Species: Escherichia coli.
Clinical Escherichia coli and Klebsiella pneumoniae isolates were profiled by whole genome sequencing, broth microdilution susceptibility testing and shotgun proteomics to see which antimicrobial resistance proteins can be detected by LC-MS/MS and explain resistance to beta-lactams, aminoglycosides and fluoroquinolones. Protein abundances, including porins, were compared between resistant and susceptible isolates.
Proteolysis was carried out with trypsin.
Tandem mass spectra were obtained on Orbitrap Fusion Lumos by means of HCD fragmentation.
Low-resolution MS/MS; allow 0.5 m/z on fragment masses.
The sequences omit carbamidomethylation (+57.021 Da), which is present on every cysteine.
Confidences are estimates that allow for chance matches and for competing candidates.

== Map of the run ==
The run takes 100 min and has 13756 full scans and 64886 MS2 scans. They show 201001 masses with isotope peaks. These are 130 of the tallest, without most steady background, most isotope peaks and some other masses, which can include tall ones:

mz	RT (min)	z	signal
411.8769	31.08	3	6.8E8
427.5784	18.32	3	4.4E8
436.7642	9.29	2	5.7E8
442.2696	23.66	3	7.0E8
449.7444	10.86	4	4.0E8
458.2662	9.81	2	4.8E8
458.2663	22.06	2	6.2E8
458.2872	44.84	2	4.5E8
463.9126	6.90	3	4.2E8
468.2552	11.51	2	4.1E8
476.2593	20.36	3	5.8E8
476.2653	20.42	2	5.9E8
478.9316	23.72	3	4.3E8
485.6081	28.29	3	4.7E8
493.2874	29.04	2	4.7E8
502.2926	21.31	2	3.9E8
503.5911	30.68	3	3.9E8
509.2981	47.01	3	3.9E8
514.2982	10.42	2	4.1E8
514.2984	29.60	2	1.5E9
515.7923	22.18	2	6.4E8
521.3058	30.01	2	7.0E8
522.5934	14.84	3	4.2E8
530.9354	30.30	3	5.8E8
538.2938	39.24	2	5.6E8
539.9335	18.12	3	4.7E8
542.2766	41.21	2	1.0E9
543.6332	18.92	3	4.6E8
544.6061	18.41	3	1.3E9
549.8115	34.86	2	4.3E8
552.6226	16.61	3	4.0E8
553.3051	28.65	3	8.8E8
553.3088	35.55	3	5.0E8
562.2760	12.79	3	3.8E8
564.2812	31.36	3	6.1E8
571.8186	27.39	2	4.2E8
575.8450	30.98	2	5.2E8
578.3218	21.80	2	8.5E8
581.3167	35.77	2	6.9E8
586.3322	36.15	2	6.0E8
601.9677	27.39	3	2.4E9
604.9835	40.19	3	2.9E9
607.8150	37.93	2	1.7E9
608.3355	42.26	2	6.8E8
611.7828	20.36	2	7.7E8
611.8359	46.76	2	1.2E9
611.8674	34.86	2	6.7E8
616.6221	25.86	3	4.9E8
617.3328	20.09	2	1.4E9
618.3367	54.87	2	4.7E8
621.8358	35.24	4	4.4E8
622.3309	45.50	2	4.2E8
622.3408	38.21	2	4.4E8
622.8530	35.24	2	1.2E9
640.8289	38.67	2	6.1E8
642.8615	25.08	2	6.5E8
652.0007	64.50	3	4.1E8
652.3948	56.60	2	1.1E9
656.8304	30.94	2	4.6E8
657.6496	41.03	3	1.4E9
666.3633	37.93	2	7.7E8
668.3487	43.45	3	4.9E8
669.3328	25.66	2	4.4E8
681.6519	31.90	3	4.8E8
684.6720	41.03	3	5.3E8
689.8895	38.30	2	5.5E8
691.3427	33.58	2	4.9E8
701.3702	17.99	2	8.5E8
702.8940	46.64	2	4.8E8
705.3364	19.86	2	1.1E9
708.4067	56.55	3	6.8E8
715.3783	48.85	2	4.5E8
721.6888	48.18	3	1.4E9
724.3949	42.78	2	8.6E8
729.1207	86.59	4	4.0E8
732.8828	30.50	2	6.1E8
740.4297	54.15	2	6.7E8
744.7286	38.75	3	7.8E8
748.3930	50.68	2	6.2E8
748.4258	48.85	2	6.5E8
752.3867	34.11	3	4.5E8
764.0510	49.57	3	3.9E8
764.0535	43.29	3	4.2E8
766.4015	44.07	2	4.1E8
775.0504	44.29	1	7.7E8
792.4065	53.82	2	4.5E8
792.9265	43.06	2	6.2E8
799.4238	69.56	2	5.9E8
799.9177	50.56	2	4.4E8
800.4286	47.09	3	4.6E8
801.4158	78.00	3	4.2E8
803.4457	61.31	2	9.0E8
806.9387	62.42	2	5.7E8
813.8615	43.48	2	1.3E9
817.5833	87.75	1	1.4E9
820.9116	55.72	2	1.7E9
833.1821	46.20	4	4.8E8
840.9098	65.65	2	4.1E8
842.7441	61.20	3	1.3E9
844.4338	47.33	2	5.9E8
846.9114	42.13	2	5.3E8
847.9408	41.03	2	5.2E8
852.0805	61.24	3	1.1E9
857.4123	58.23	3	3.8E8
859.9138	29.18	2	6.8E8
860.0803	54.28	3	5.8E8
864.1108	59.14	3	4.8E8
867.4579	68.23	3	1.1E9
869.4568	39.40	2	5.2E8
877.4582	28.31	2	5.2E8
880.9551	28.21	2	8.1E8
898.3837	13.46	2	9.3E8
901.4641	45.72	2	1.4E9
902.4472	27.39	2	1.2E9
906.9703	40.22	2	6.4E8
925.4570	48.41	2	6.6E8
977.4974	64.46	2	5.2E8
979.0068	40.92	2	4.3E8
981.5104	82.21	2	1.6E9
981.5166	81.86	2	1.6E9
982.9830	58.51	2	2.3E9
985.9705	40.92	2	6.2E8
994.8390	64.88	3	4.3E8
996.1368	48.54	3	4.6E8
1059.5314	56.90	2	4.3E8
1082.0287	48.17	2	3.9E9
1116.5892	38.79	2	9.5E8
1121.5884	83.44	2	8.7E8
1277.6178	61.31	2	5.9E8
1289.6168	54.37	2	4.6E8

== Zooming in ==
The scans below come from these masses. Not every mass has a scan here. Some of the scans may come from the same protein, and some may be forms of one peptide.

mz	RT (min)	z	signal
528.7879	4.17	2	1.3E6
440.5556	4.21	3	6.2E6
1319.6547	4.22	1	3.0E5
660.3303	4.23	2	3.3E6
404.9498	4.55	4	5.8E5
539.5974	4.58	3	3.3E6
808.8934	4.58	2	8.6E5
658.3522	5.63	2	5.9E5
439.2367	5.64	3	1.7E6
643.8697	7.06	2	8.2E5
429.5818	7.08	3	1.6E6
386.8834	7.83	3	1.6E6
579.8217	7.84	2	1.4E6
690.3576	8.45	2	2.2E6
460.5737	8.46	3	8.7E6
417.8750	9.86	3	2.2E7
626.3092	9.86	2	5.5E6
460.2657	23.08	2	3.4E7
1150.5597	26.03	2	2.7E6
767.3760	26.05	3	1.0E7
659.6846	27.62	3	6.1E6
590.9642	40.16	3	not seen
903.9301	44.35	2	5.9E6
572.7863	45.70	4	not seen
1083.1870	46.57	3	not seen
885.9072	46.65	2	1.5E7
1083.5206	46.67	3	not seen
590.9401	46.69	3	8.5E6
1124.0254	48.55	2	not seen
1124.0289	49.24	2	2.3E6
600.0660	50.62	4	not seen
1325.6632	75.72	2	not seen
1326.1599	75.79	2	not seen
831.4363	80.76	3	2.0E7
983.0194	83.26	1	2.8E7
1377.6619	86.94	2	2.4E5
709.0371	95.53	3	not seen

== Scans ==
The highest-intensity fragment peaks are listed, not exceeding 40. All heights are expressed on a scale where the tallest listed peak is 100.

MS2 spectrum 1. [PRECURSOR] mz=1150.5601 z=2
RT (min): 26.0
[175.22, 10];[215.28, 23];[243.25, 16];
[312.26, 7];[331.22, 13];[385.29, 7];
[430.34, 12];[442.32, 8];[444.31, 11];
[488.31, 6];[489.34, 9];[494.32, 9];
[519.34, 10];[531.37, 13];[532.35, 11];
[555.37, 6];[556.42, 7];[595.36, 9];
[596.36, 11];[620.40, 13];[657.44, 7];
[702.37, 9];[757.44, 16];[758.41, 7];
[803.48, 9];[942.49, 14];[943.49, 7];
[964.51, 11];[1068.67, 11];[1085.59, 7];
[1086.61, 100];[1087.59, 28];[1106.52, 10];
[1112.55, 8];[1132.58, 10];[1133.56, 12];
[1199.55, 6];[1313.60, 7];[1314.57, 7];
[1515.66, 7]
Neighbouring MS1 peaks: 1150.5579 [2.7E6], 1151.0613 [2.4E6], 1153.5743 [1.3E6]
Peptide: EILTNDVSDNSGLGQHTTTAAR (near certain, 99%)
Peaks accounted for:
mz,ion
175.22,y1
215.28,a2
243.25,b2
519.34,y5
620.40,y6
657.44,y13(2+)
757.44,y7
942.49,y9
943.49,y9 13C
1112.55,y11
1199.55,y12
1313.60,y13
1314.57,y13 13C

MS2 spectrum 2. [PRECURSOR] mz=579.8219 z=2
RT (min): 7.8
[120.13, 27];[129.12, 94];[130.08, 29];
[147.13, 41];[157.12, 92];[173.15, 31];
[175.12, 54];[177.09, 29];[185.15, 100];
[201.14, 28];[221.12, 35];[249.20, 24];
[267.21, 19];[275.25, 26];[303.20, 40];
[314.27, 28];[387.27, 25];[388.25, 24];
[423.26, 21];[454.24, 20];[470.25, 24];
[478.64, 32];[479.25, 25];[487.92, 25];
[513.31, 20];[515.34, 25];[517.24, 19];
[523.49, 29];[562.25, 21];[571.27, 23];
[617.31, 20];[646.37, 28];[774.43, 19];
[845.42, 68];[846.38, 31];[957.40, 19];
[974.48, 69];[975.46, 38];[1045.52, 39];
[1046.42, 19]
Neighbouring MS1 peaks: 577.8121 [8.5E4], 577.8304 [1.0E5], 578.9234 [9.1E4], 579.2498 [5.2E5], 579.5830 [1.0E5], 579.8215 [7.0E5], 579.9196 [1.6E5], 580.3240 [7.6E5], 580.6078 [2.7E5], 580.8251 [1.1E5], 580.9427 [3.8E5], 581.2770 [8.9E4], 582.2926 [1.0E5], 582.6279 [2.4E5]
Peptide: LAEAQEELKK (near certain, 99%)
Peaks accounted for:
mz,ion
129.12,y1-H2O
147.13,y1
157.12,a2
185.15,b2
275.25,y2
314.27,b3
388.25,y3
423.26,y7(2+)
487.92,y8(2+)
513.31,b5
517.24,y4
523.49,y9(2+)
646.37,y5
774.43,y6
845.42,y7
846.38,y7 13C
957.40,y8-NH3
974.48,y8
975.46,y8 13C
1045.52,y9
1046.42,y9 13C

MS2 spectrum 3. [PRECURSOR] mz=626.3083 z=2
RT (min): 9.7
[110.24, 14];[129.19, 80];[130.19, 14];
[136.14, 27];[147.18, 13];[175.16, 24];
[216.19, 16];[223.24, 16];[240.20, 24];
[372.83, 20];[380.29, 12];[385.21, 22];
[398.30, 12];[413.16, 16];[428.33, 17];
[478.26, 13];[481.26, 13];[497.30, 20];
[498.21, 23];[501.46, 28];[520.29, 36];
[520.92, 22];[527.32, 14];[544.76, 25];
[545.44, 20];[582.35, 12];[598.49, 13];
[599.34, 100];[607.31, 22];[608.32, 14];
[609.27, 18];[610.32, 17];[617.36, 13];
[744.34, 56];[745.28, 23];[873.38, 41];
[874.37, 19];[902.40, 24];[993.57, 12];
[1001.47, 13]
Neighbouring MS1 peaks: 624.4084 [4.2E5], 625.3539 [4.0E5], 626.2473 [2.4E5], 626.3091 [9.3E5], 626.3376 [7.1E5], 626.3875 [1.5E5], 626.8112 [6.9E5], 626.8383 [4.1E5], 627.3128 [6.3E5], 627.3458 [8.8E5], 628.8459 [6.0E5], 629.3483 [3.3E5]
Peptide: YSKEHEW(kyn)LR (very likely, 90%)
Peaks accounted for:
mz,ion
110.24,H immonium
175.16,y1
223.24,a2
372.83,y5(2+)
478.26,y3
501.46,y7(2+)
544.76,y8(2+)
607.31,y4
617.36,p-H2O(2+)
744.34,y5
745.28,y5 13C
873.38,y6
874.37,y6 13C
1001.47,y7

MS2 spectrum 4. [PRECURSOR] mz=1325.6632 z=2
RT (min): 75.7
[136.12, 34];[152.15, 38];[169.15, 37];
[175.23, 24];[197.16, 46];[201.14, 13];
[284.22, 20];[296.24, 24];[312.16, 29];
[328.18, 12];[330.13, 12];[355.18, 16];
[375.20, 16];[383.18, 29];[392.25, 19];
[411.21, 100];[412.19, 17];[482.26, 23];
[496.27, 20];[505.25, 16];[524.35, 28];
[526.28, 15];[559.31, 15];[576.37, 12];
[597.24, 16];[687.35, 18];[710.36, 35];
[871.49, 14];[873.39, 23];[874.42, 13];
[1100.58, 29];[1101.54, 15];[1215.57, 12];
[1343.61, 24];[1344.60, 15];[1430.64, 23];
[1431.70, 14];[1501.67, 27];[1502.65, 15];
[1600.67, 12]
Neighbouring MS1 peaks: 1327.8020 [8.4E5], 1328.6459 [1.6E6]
Peptide: ADPVVDIYLVASGADTQSAAM(ox)ALAER (very likely, 90%)
Peaks accounted for:
mz,ion
136.12,Y immonium
169.15,b2-H2O
175.23,y1
284.22,b3
355.18,a4
375.20,y3
383.18,b4
482.26,b5
559.31,y5
597.24,b6
710.36,b7
873.39,b8
874.42,b8 13C
1215.57,a12

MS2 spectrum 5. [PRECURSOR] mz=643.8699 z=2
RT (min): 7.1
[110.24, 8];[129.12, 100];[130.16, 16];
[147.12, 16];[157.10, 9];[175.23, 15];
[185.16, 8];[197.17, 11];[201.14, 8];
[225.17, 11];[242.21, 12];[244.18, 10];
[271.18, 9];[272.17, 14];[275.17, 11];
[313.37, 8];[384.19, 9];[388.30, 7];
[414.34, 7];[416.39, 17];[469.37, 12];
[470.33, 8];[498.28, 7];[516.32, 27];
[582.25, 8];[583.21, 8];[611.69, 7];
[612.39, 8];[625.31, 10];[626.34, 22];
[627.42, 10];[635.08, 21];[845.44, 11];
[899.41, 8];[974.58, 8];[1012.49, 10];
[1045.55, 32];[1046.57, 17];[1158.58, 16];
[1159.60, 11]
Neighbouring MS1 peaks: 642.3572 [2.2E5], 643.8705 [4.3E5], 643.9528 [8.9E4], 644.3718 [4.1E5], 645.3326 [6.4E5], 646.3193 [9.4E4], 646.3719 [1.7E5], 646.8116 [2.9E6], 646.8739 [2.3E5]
Against scan 2, the neutral mass is about 128.10 Da heavier. Shared peaks include that scan's y1, y2, y3, y7, y8 and y9. Moved by the same mass: scan 2's b2 to 313.37 (b3 here).
Peptide: KLAEAQEELKK (near certain, 99%)
Peaks accounted for:
mz,ion
129.12,y1-H2O
147.12,y1
225.17,b2-NH3
242.21,b2
275.17,y2
313.37,b3
388.30,y3
635.08,p-H2O(2+)
845.44,y7
899.41,b8
974.58,y8
1012.49,b9
1045.55,y9
1046.57,y9 13C
1158.58,y10
1159.60,y10 13C

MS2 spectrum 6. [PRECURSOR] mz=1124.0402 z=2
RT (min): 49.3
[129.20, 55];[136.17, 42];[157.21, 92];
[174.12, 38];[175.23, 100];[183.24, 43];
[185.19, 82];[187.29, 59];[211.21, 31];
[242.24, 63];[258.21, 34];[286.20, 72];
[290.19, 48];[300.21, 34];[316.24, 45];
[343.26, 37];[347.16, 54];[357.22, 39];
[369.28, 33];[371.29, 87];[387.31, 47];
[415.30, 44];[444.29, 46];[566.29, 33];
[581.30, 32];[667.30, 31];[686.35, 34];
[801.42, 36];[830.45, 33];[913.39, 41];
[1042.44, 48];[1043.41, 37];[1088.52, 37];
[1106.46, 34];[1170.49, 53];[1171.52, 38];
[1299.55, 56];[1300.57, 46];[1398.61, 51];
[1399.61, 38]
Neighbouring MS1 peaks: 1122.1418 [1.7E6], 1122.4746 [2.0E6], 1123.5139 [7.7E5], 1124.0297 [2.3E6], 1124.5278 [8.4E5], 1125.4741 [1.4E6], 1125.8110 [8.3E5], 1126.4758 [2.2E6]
Peptide: AIGEVTDVVEKEM(ox)YTFEDR (very likely, 90%)
Peaks accounted for:
mz,ion
136.17,Y immonium
157.21,a2 or y1-H2O
175.23,y1
185.19,b2
242.24,b3
290.19,y2
343.26,a4
371.29,b4
566.29,y4
667.30,y5
686.35,b7
830.45,y6
1088.52,y18(2+) or y8-H2O
1106.46,y8

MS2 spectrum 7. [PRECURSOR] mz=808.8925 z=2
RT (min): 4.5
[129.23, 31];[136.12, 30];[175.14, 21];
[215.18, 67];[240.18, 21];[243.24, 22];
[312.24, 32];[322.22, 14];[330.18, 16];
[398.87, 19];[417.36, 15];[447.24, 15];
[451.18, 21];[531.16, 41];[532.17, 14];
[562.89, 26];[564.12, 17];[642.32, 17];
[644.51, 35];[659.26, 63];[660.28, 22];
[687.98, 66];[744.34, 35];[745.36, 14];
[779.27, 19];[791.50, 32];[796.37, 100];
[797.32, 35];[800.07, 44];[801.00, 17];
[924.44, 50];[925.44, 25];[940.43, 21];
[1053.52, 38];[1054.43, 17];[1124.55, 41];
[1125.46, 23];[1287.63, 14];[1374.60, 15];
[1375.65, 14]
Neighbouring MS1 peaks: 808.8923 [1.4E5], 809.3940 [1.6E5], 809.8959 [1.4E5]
Peptide: EISYAEKHQNQNR (near certain, 99%)
Peaks accounted for:
mz,ion
136.12,Y immonium
175.14,y1
215.18,a2
243.24,b2
312.24,b3-H2O
330.18,b3
398.87,y6(2+)
417.36,y3
531.16,y4
532.17,y4 13C
562.89,y9(2+)
642.32,y5-NH3
644.51,y10(2+)
659.26,y5
660.28,y5 13C
687.98,y11(2+)
744.34,y12(2+)
779.27,y6-NH3
796.37,y6
797.32,y6 13C
800.07,p-H2O(2+)
924.44,y7
925.44,y7 13C
940.43,b8-H2O
1053.52,y8
1054.43,y8 13C
1124.55,y9
1125.46,y9 13C
1287.63,y10
1374.60,y11
1375.65,y11 13C

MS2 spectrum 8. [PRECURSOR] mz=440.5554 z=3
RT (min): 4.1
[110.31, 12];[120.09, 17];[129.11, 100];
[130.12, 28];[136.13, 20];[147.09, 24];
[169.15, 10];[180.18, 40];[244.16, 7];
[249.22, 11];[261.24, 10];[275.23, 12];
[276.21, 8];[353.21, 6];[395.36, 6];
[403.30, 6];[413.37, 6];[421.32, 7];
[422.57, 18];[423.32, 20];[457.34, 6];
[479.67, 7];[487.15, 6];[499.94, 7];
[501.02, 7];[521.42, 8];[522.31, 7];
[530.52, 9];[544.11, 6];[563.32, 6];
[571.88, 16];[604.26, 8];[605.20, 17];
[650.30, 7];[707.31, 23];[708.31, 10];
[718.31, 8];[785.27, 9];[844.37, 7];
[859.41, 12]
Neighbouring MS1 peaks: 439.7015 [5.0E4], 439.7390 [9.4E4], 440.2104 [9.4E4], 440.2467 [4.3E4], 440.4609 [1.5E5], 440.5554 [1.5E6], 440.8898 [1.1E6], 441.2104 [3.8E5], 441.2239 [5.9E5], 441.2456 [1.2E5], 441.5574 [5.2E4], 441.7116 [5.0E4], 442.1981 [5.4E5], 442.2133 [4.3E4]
Peptide: LM(ox)TNHGGGNFKK (near certain, 99%)
Peaks accounted for:
mz,ion
110.31,H immonium
120.09,F immonium
129.11,y1-H2O
147.09,y1
261.24,b2
275.23,y2
422.57,y8(2+) or y3
479.67,y9(2+)
521.42,y10-H2O(2+)
530.52,y10(2+)
604.26,y11(2+)
650.30,y6
707.31,y7
708.31,y7 13C
844.37,y8

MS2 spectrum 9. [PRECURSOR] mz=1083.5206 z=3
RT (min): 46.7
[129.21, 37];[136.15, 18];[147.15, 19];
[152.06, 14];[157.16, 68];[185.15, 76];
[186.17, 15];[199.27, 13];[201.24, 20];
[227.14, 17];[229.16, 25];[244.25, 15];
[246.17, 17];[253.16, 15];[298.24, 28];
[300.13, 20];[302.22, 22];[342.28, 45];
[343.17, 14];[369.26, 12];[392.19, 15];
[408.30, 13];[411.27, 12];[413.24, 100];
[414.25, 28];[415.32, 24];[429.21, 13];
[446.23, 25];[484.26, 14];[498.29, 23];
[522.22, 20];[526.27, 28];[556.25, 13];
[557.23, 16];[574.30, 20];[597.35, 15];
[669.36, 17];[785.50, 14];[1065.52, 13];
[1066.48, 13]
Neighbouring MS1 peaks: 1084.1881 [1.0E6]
Peptide: ALLDILADEKEN(deam)GPEDTTQDDDM(ox)KQSIVK (toss-up, 40%); else ALLDILADEKENGPEDTTQDDDM(ox)KQSIVK isolated at M+1 (long shot, 25%)
Deamidation and a 13C precursor both add about 1 Da.
Peaks accounted for (top candidate):
mz,ion
129.21,y1-H2O
147.15,y1
157.16,a2
185.15,b2
229.16,y2-NH3
246.17,y2
298.24,b3
342.28,y3-NH3
413.24,b4
414.25,b4 13C
446.23,y4
498.29,a5
526.27,b5
556.25,y5-H2O
574.30,y5
1065.52,b10-NH3

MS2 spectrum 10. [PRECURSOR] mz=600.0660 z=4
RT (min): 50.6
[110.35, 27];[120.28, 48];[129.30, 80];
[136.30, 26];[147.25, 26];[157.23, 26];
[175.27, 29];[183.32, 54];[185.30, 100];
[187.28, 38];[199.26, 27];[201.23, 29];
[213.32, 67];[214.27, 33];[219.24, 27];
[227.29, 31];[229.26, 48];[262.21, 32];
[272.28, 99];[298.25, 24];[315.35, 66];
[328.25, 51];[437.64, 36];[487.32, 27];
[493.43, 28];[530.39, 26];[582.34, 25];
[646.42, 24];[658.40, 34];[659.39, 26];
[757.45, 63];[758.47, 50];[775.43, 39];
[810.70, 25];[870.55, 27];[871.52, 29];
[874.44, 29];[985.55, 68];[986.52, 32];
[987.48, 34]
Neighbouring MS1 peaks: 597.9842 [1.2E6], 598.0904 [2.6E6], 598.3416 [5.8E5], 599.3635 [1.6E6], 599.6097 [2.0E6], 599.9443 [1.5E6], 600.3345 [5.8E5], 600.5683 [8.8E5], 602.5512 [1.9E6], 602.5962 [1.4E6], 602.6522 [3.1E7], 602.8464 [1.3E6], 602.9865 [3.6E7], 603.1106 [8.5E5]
Peptide: VLM(ox)VSSHTQDGLKPLEEALTGR (very likely, 90%)
Peaks accounted for:
mz,ion
110.35,H immonium
157.23,y1-H2O
175.27,y1
185.30,a2
213.32,b2
493.43,y9(2+)
646.42,y6
775.43,y7
870.55,y8-H2O
871.52,b8
985.55,y9
986.52,y9 13C

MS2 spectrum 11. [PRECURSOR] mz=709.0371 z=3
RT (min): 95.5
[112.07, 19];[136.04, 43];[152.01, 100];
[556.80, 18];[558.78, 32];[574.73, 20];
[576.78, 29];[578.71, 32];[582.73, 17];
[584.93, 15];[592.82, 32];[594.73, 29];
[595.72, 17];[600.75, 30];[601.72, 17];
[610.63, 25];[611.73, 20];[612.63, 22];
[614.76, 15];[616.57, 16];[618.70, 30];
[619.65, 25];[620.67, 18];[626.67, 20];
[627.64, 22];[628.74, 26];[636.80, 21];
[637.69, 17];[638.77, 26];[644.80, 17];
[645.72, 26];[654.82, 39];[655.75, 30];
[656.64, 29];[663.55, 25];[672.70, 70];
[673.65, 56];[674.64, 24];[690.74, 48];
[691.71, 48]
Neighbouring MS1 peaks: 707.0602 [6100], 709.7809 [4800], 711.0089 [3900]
Peptide: no peptide assigned

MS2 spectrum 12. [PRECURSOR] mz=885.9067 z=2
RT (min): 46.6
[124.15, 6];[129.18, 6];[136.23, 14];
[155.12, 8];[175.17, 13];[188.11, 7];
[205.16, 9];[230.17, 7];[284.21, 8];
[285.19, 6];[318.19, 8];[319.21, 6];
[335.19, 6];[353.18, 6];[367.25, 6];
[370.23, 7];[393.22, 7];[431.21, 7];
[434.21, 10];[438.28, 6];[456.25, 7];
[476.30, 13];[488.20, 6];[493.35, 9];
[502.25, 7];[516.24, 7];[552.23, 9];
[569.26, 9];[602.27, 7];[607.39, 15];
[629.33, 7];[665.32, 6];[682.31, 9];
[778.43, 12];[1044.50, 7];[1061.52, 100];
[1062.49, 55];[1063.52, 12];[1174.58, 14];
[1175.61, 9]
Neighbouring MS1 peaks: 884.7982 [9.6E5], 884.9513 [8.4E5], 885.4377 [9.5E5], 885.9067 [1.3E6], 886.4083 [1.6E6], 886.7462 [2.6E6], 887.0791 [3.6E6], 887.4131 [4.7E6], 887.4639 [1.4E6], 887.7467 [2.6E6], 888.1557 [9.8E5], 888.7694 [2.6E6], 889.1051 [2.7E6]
Peptide: GM(ox)NDYLPGETAIW(kyn)QR (very likely, 90%)
Peaks accounted for:
mz,ion
136.23,Y immonium
175.17,y1
188.11,b2-NH3
205.16,b2
434.21,b4
476.30,y3-NH3
493.35,y3
569.26,a5
682.31,a6
778.43,y6
1044.50,y9-NH3
1061.52,y9
1062.49,y9 13C
1174.58,y10
1175.61,y10 13C

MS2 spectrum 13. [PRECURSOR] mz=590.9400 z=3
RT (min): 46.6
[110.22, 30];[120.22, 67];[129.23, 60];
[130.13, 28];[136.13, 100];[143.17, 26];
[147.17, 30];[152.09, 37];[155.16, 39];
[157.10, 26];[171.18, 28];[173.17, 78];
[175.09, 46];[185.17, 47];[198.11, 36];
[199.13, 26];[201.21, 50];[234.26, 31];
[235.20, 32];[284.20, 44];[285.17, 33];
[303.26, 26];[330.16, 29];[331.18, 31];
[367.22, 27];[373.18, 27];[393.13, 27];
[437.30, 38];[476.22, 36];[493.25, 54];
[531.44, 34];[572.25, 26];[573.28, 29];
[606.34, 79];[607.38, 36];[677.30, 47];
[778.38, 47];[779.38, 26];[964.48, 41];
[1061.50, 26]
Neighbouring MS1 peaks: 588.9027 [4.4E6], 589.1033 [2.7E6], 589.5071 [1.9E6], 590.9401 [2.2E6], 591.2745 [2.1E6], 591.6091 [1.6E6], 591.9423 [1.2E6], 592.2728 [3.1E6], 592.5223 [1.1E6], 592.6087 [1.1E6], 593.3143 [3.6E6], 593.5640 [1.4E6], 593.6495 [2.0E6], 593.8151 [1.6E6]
Same neutral mass as scan 12, at another charge and at about the same time. Recurring here: scan 12's y1, y3, y6 and y9.
Peptide: GM(ox)NDYLPGETAIW(kyn)QR (very likely, 90%)
Peaks accounted for:
mz,ion
136.13,Y immonium
152.09,y2(2+)
157.10,y1-H2O
175.09,y1
303.26,y2
493.25,y3
531.44,y9(2+)
606.34,y4
607.38,y4 13C
677.30,y5
778.38,y6
779.38,y6 13C
964.48,y8
1061.50,y9

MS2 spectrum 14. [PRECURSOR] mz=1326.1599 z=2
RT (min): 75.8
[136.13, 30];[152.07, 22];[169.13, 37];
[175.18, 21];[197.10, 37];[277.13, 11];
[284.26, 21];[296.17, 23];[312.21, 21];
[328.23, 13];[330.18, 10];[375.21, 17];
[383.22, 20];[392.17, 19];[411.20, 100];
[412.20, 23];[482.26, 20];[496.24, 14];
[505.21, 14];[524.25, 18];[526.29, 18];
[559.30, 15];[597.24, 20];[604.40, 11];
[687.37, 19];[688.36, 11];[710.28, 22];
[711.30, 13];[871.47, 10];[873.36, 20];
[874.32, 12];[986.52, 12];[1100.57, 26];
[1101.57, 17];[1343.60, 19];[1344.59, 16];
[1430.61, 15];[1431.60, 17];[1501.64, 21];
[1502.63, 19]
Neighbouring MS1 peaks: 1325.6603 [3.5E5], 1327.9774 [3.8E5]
Peptide: ADPVVDIYLVASGADTQSAAM(ox)ALAER isolated at M+1 (very likely, 90%)
Peaks accounted for:
mz,ion
136.13,Y immonium
169.13,b2-H2O
175.18,y1
284.26,b3
375.21,y3
383.22,b4
482.26,b5
559.30,y5
597.24,b6
710.28,b7
711.30,b7 13C
873.36,b8
874.32,b8 13C
986.52,b9

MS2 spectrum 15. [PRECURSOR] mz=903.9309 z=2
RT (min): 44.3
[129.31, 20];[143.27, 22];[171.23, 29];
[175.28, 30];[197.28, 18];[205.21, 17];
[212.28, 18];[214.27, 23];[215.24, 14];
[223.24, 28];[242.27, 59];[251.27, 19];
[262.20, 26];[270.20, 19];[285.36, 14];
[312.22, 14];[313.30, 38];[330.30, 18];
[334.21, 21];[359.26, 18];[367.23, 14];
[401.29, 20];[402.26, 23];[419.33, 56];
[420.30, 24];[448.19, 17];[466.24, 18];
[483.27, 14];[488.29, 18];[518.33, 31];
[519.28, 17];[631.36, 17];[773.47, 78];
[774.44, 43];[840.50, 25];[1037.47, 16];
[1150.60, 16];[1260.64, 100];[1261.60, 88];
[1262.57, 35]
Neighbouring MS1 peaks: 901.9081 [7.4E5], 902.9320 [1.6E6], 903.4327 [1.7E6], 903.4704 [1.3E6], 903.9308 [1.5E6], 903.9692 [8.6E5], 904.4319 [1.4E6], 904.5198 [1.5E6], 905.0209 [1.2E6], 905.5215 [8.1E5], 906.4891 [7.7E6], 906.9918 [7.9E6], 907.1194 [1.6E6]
Peptide: VNM(ox)GEPNFEPSAVPFR (very likely, 90%)
Peaks accounted for:
mz,ion
175.28,y1
197.28,b2-NH3
214.27,b2
401.29,y3-H2O or b4-NH3
402.26,y3-NH3
419.33,y3
518.33,y4
773.47,y7
774.44,y7 13C
1260.64,y11
1261.60,y11 13C

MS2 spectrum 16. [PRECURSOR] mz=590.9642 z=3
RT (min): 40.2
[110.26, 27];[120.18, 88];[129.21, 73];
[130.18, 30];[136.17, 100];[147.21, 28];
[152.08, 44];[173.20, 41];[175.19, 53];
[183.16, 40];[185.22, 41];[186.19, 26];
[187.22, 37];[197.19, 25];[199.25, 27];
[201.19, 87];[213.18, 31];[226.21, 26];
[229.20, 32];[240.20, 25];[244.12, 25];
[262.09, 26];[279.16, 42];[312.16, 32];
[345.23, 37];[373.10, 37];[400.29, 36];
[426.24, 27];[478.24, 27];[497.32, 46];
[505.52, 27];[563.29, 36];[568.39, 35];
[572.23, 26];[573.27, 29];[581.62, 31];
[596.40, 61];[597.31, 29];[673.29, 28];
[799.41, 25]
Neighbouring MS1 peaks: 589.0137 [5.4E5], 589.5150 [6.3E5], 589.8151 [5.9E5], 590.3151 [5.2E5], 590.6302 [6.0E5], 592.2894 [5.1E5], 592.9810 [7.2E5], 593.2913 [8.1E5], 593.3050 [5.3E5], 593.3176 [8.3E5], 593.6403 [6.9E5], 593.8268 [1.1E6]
Peptide: no reliable match

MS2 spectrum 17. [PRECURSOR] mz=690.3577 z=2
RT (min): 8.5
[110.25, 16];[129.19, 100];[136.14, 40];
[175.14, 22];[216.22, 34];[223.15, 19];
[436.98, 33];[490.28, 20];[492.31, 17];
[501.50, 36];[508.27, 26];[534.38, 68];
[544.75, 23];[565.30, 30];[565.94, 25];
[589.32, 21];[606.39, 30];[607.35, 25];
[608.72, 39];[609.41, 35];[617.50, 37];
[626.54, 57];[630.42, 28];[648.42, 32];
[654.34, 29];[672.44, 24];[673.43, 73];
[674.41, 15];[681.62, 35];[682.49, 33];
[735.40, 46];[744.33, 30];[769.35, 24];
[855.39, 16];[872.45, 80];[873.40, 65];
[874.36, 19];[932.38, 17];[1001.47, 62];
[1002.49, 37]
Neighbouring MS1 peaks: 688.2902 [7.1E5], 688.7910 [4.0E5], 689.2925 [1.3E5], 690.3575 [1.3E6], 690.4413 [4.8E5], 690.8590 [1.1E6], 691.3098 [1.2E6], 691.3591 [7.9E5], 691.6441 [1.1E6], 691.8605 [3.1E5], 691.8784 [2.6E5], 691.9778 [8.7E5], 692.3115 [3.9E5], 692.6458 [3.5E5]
Against scan 3, the neutral mass is about 128.10 Da heavier. Moved by the same mass, divided by the ion's charge: scan 3's y3 to 606.39 (y4 here), y4 to 735.40 (y5 here), y5 to 872.45 (y6 here), y5(2+) to 436.98 (y6(2+) here), y6 to 1001.47 (y7 here).
Peptide: YSKEHEW(kyn)LRK (very likely, 85%)
Peaks accounted for:
mz,ion
110.25,H immonium
129.19,y1-H2O
223.15,a2
436.98,y6(2+)
490.28,b4-H2O
492.31,y7-H2O(2+)
501.50,y7(2+)
508.27,b4
565.30,y8(2+)
589.32,y4-NH3
606.39,y4
617.50,b9(2+)
681.62,p-H2O(2+)
735.40,y5
855.39,y6-NH3
872.45,y6
1001.47,y7
1002.49,y7 13C

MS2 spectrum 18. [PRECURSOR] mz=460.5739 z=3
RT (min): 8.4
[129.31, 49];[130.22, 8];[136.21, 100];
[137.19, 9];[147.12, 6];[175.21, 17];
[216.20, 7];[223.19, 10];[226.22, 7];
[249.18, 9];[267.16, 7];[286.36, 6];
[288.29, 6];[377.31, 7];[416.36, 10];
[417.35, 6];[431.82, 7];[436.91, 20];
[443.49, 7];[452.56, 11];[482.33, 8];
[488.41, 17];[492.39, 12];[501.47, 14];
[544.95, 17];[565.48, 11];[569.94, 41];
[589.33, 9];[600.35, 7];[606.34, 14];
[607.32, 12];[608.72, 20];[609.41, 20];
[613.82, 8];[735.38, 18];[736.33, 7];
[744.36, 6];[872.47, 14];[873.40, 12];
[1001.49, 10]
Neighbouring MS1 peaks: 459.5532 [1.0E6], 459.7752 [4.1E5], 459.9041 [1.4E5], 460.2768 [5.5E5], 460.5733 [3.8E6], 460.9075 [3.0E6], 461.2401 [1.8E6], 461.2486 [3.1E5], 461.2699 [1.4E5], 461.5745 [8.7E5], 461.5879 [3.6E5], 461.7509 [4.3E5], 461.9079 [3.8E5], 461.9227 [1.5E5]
Same neutral mass as scan 17, in a different charge state and at about the same time. Shared peaks include that scan's y4, y5, y6, y6(2+), y7, y7(2+) and y8(2+).
Peptide: YSKEHEW(kyn)LRK (very likely, 90%)
Peaks accounted for:
mz,ion
136.21,Y immonium
147.12,y1
377.31,y8(3+)
416.36,y3
436.91,y6(2+)
492.39,y7-H2O(2+)
501.47,y7(2+)
565.48,y8(2+)
589.33,y4-NH3
606.34,y4
735.38,y5
736.33,y5 13C
872.47,y6
1001.49,y7

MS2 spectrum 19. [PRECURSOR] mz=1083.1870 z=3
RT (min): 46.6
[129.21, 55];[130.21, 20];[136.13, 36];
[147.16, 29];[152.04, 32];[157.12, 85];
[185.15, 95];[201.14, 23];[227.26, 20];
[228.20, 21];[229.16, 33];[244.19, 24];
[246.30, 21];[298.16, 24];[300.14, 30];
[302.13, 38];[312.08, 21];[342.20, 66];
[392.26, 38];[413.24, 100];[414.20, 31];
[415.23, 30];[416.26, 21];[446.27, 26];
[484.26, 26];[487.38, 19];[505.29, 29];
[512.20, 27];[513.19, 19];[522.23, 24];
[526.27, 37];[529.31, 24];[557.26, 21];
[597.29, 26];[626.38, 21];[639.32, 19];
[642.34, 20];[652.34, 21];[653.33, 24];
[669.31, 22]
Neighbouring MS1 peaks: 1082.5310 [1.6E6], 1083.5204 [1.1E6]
Peptide: ALLDILADEKENGPEDTTQDDDM(ox)KQSIVK (very likely, 90%)
Peaks accounted for:
mz,ion
147.16,y1
157.12,a2
185.15,b2
228.20,y2-H2O
246.30,y2
298.16,b3
413.24,b4
414.20,b4 13C
446.27,y4
526.27,b5
639.32,b6

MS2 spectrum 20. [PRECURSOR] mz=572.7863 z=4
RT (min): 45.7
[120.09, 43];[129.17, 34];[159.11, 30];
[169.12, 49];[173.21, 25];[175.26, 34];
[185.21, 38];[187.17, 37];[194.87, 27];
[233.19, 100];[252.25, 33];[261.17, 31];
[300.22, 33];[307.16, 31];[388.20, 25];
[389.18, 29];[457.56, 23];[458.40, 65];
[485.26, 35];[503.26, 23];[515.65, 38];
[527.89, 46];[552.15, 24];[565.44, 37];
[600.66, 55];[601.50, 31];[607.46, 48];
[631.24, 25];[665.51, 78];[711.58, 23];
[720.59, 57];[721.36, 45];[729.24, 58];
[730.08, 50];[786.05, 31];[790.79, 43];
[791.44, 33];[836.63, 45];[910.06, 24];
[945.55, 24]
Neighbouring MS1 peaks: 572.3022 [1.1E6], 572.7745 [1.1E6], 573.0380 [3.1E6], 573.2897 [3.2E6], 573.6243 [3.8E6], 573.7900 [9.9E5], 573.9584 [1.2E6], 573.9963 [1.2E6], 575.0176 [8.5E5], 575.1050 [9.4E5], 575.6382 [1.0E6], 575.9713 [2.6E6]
Peptide: DALVAFLEQHKEKLDEDCK (very likely, 90%)
Peaks accounted for:
mz,ion
120.09,F immonium
129.17,y1-H2O
159.11,a2
187.17,b2
300.22,b3
307.16,y2
389.18,y9(3+)
552.15,y13-H2O(3+)
836.63,y13(2+)
910.06,y14(2+)
945.55,y15(2+)

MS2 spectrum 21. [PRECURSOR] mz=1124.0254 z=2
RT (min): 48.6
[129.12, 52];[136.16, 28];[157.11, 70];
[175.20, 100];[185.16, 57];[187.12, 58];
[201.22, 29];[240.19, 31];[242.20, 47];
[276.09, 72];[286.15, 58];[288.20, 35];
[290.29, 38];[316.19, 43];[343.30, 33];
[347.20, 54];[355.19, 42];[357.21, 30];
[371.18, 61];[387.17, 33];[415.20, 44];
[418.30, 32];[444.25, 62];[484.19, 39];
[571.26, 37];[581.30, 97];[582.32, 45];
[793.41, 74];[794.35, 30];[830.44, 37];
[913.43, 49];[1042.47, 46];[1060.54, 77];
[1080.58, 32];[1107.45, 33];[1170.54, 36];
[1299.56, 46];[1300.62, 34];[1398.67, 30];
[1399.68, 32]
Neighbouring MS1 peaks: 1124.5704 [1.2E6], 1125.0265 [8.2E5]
The same precursor as scan 6. The peaks in common include that scan's b2, b3, b4, y1, y2 and y6.
Peptide: AIGEVTDVVEKEM(ox)YTFEDR (very likely, 90%)
Peaks accounted for:
mz,ion
136.16,Y immonium
157.11,a2 or y1-H2O
175.20,y1
185.16,b2
242.20,b3
290.29,y2
371.18,b4
571.26,b6
830.44,y6
1399.68,b13-H2O

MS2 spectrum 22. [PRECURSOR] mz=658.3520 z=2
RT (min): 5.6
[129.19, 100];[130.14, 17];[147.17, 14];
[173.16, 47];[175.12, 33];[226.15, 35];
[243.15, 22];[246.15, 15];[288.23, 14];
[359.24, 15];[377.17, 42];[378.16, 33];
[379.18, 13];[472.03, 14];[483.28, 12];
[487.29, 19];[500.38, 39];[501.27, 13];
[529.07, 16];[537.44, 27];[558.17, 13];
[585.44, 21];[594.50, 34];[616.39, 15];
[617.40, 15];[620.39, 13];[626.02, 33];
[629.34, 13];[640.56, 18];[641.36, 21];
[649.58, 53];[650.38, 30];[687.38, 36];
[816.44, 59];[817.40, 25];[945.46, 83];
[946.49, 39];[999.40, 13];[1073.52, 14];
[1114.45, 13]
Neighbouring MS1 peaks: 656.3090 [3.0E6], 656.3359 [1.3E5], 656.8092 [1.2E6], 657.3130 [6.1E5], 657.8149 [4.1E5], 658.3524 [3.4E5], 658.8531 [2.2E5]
Peptide: GANKEEAEKLAR (near certain, 99%)
Peaks accounted for:
mz,ion
129.19,b2
175.12,y1
226.15,b3-NH3
243.15,b3
246.15,y2
359.24,y3
483.28,b5-NH3
487.29,y4
500.38,b5
501.27,b5 13C
537.44,y9(2+)
585.44,y10-H2O(2+)
594.50,y10(2+)
616.39,y5
629.34,b6
649.58,p-H2O(2+)
687.38,y6
816.44,y7
817.40,y7 13C
945.46,y8
946.49,y8 13C
1073.52,y9

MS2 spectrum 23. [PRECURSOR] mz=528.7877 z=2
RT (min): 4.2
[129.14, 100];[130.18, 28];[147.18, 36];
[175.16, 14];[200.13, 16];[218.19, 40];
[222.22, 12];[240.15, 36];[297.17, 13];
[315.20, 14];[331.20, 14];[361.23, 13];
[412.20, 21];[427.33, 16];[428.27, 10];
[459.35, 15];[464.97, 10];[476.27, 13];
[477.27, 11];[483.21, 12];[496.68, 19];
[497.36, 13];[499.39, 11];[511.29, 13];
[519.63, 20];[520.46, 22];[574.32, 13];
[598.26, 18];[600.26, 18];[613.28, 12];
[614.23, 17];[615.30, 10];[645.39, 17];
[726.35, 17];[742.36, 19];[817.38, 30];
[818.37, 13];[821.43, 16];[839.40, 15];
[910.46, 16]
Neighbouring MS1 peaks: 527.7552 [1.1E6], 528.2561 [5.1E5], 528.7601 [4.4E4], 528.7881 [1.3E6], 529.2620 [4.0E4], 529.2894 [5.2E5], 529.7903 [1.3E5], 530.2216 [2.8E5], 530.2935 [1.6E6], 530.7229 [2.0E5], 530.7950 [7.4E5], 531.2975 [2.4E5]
Peptide: (pyro)-QKGDADKIAK (near certain, 99%)
Peaks accounted for:
mz,ion
129.14,y1-H2O
147.18,y1
200.13,y2-H2O
218.19,y2
222.22,b2-H2O
240.15,b2
297.17,b3
331.20,y3
412.20,b4
459.35,y4
483.21,b5
574.32,y5
598.26,b6
645.39,y6
726.35,b7
817.38,y8
818.37,y8 13C
821.43,b8-H2O
839.40,b8
910.46,b9

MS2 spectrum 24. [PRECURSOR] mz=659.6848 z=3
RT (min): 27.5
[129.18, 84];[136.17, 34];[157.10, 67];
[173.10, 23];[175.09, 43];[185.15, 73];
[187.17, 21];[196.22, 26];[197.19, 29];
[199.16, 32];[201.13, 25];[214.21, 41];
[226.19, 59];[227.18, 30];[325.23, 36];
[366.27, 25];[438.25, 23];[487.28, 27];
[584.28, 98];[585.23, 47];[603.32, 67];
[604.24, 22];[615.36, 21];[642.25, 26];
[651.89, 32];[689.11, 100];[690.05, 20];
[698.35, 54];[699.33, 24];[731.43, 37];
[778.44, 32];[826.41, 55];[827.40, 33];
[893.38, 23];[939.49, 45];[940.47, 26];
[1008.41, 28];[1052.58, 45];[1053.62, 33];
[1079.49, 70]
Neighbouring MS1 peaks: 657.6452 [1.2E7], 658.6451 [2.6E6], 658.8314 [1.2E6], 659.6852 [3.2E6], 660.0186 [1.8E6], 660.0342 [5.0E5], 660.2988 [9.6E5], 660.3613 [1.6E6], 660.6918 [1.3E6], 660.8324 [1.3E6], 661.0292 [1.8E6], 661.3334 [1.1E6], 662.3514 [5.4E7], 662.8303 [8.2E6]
Peptide: IAEDGDPQVLIKNPPSQR (near certain, 99%)
Peaks accounted for:
mz,ion
157.10,a2 or y1-H2O
175.09,y1
185.15,b2
487.28,y4
584.28,y5
585.23,y5 13C
689.11,y12(2+)
698.35,y6
699.33,y6 13C
826.41,y7
827.40,y7 13C
893.38,b17-NH3(2+) or b17-H2O(2+)
939.49,y8
940.47,y8 13C
1052.58,y9
1053.62,y9 13C

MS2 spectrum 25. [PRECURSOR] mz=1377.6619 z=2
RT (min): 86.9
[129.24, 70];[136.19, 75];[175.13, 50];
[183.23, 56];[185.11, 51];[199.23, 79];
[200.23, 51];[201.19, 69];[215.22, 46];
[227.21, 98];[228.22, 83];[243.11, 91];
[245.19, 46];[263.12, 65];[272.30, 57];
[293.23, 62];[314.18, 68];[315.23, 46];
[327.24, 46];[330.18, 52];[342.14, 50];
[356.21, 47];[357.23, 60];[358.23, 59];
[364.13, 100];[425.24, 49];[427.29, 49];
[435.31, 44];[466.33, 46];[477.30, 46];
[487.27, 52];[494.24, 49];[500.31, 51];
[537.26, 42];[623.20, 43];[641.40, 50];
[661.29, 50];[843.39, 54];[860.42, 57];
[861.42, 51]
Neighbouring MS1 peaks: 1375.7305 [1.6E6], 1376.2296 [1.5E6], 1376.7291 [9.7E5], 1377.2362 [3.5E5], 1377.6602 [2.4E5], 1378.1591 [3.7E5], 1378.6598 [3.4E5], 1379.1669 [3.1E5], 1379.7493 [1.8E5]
Peptide: IKASDESELESLLDATAYEALLEDE (long shot, 35%)
Peaks accounted for:
mz,ion
136.19,Y immonium
263.12,y2
860.42,b8

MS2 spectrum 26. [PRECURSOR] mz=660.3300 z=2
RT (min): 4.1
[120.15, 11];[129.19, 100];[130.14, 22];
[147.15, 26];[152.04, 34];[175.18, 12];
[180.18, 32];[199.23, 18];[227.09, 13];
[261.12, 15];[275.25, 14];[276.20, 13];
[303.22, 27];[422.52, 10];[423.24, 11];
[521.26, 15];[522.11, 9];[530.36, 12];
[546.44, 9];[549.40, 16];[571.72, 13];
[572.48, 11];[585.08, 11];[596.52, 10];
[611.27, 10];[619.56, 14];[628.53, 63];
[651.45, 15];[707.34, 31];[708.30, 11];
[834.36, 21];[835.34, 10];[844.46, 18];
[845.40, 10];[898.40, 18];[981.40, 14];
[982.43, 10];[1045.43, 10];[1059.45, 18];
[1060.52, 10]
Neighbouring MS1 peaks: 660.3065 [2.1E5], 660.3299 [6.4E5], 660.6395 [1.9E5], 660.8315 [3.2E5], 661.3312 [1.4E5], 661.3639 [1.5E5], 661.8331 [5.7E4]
Same neutral mass as scan 8, in a different charge state and at about the same time. The peaks in common include scan 8's b2, y1, y2, y7, y8 and y10(2+).
Peptide: LM(ox)TNHGGGNFKK (near certain, 99%)
Peaks accounted for:
mz,ion
120.15,F immonium
129.19,y1-H2O
147.15,y1
261.12,b2
275.25,y2
530.36,y10(2+)
651.45,p-H2O(2+)
707.34,y7
708.30,y7 13C
844.46,y8
845.40,y8 13C
898.40,b9
1045.43,b10
1059.45,y10
1060.52,y10 13C

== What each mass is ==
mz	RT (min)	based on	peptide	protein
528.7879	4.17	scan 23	(pyro)-QKGDADKIAK	yqjC
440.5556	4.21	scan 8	LM(ox)TNHGGGNFKK	hisS
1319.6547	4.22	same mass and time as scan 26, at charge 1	LM(ox)TNHGGGNFKK	hisS
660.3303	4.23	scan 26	LM(ox)TNHGGGNFKK	hisS
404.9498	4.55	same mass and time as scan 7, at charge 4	EISYAEKHQNQNR	yqjC
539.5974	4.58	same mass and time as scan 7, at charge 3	EISYAEKHQNQNR	yqjC
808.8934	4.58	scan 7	EISYAEKHQNQNR	yqjC
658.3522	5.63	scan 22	GANKEEAEKLAR	glnQ
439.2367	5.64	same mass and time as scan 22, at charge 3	GANKEEAEKLAR	glnQ
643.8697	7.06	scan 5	KLAEAQEELKK	yqjC
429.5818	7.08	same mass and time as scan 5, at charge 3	KLAEAQEELKK	yqjC
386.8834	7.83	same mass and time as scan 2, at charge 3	LAEAQEELKK	yqjC
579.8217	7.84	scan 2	LAEAQEELKK	yqjC
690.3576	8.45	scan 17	YSKEHEW(kyn)LRK	gcvH
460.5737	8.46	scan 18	YSKEHEW(kyn)LRK	gcvH
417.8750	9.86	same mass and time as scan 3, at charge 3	YSKEHEW(kyn)LR	gcvH
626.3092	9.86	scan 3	YSKEHEW(kyn)LR	gcvH
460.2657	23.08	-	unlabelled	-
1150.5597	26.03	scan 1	EILTNDVSDNSGLGQHTTTAAR	rsgA
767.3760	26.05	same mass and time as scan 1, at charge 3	EILTNDVSDNSGLGQHTTTAAR	rsgA
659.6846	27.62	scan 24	IAEDGDPQVLIKNPPSQR	glnQ
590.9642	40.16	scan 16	unlabelled	-
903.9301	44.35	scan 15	VNM(ox)GEPNFEPSAVPFR	dapF
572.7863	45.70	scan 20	DALVAFLEQHKEKLDEDCK	hisS
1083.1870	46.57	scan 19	ALLDILADEKENGPEDTTQDDDM(ox)KQSIVK	rpoS
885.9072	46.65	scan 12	GM(ox)NDYLPGETAIW(kyn)QR	hisS
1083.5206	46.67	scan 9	ALLDILADEKEN(deam)GPEDTTQDDDM(ox)KQSIVK (only a guess)	rpoS, if the peptide is right
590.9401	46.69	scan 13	GM(ox)NDYLPGETAIW(kyn)QR	hisS
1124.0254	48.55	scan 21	AIGEVTDVVEKEM(ox)YTFEDR	hisS
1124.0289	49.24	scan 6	AIGEVTDVVEKEM(ox)YTFEDR	hisS
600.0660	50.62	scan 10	VLM(ox)VSSHTQDGLKPLEEALTGR	rsgA
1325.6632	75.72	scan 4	ADPVVDIYLVASGADTQSAAM(ox)ALAER	hisS
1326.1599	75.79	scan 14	ADPVVDIYLVASGADTQSAAM(ox)ALAER isolated at M+1	hisS
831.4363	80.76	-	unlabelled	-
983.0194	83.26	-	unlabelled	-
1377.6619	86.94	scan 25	IKASDESELESLLDATAYEALLEDE (only a guess)	gcvH, if the peptide is right
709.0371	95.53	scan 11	unlabelled	-

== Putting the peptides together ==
- Scans 1 and 10: 2 peptides of Small ribosomal subunit biogenesis GTPase RsgA (rsgA, Q8XDP1). These scans cover residues 187-208 and 233-254 of its 350 residues.
- Scans 2, 5, 7 and 23: 4 peptides of Protein YqjC (yqjC, P42616). These scans cover residues 34-46, 93-102 and 106-116 of its 122 residues.
- Scans 3, 17 and 18: 2 peptides of Glycine cleavage system H protein (gcvH, P0A6U0). These scans cover residues 10-19 of its 129 residues. Scan 25 may belong here too.
- Scans 4, 6, 8, 12, 13, 14, 20, 21 and 26: 5 peptides of Histidine--tRNA ligase (hisS, P60908). These scans cover residues 10-24, 55-73, 179-197, 325-350 and 360-371 of its 424 residues.
- Scans 22 and 24: 2 peptides of Glutamine ABC transporter ATP-binding protein (glnQ, A0AAN1AJG8). These scans cover residues 107-118 and 214-231 of its 240 residues.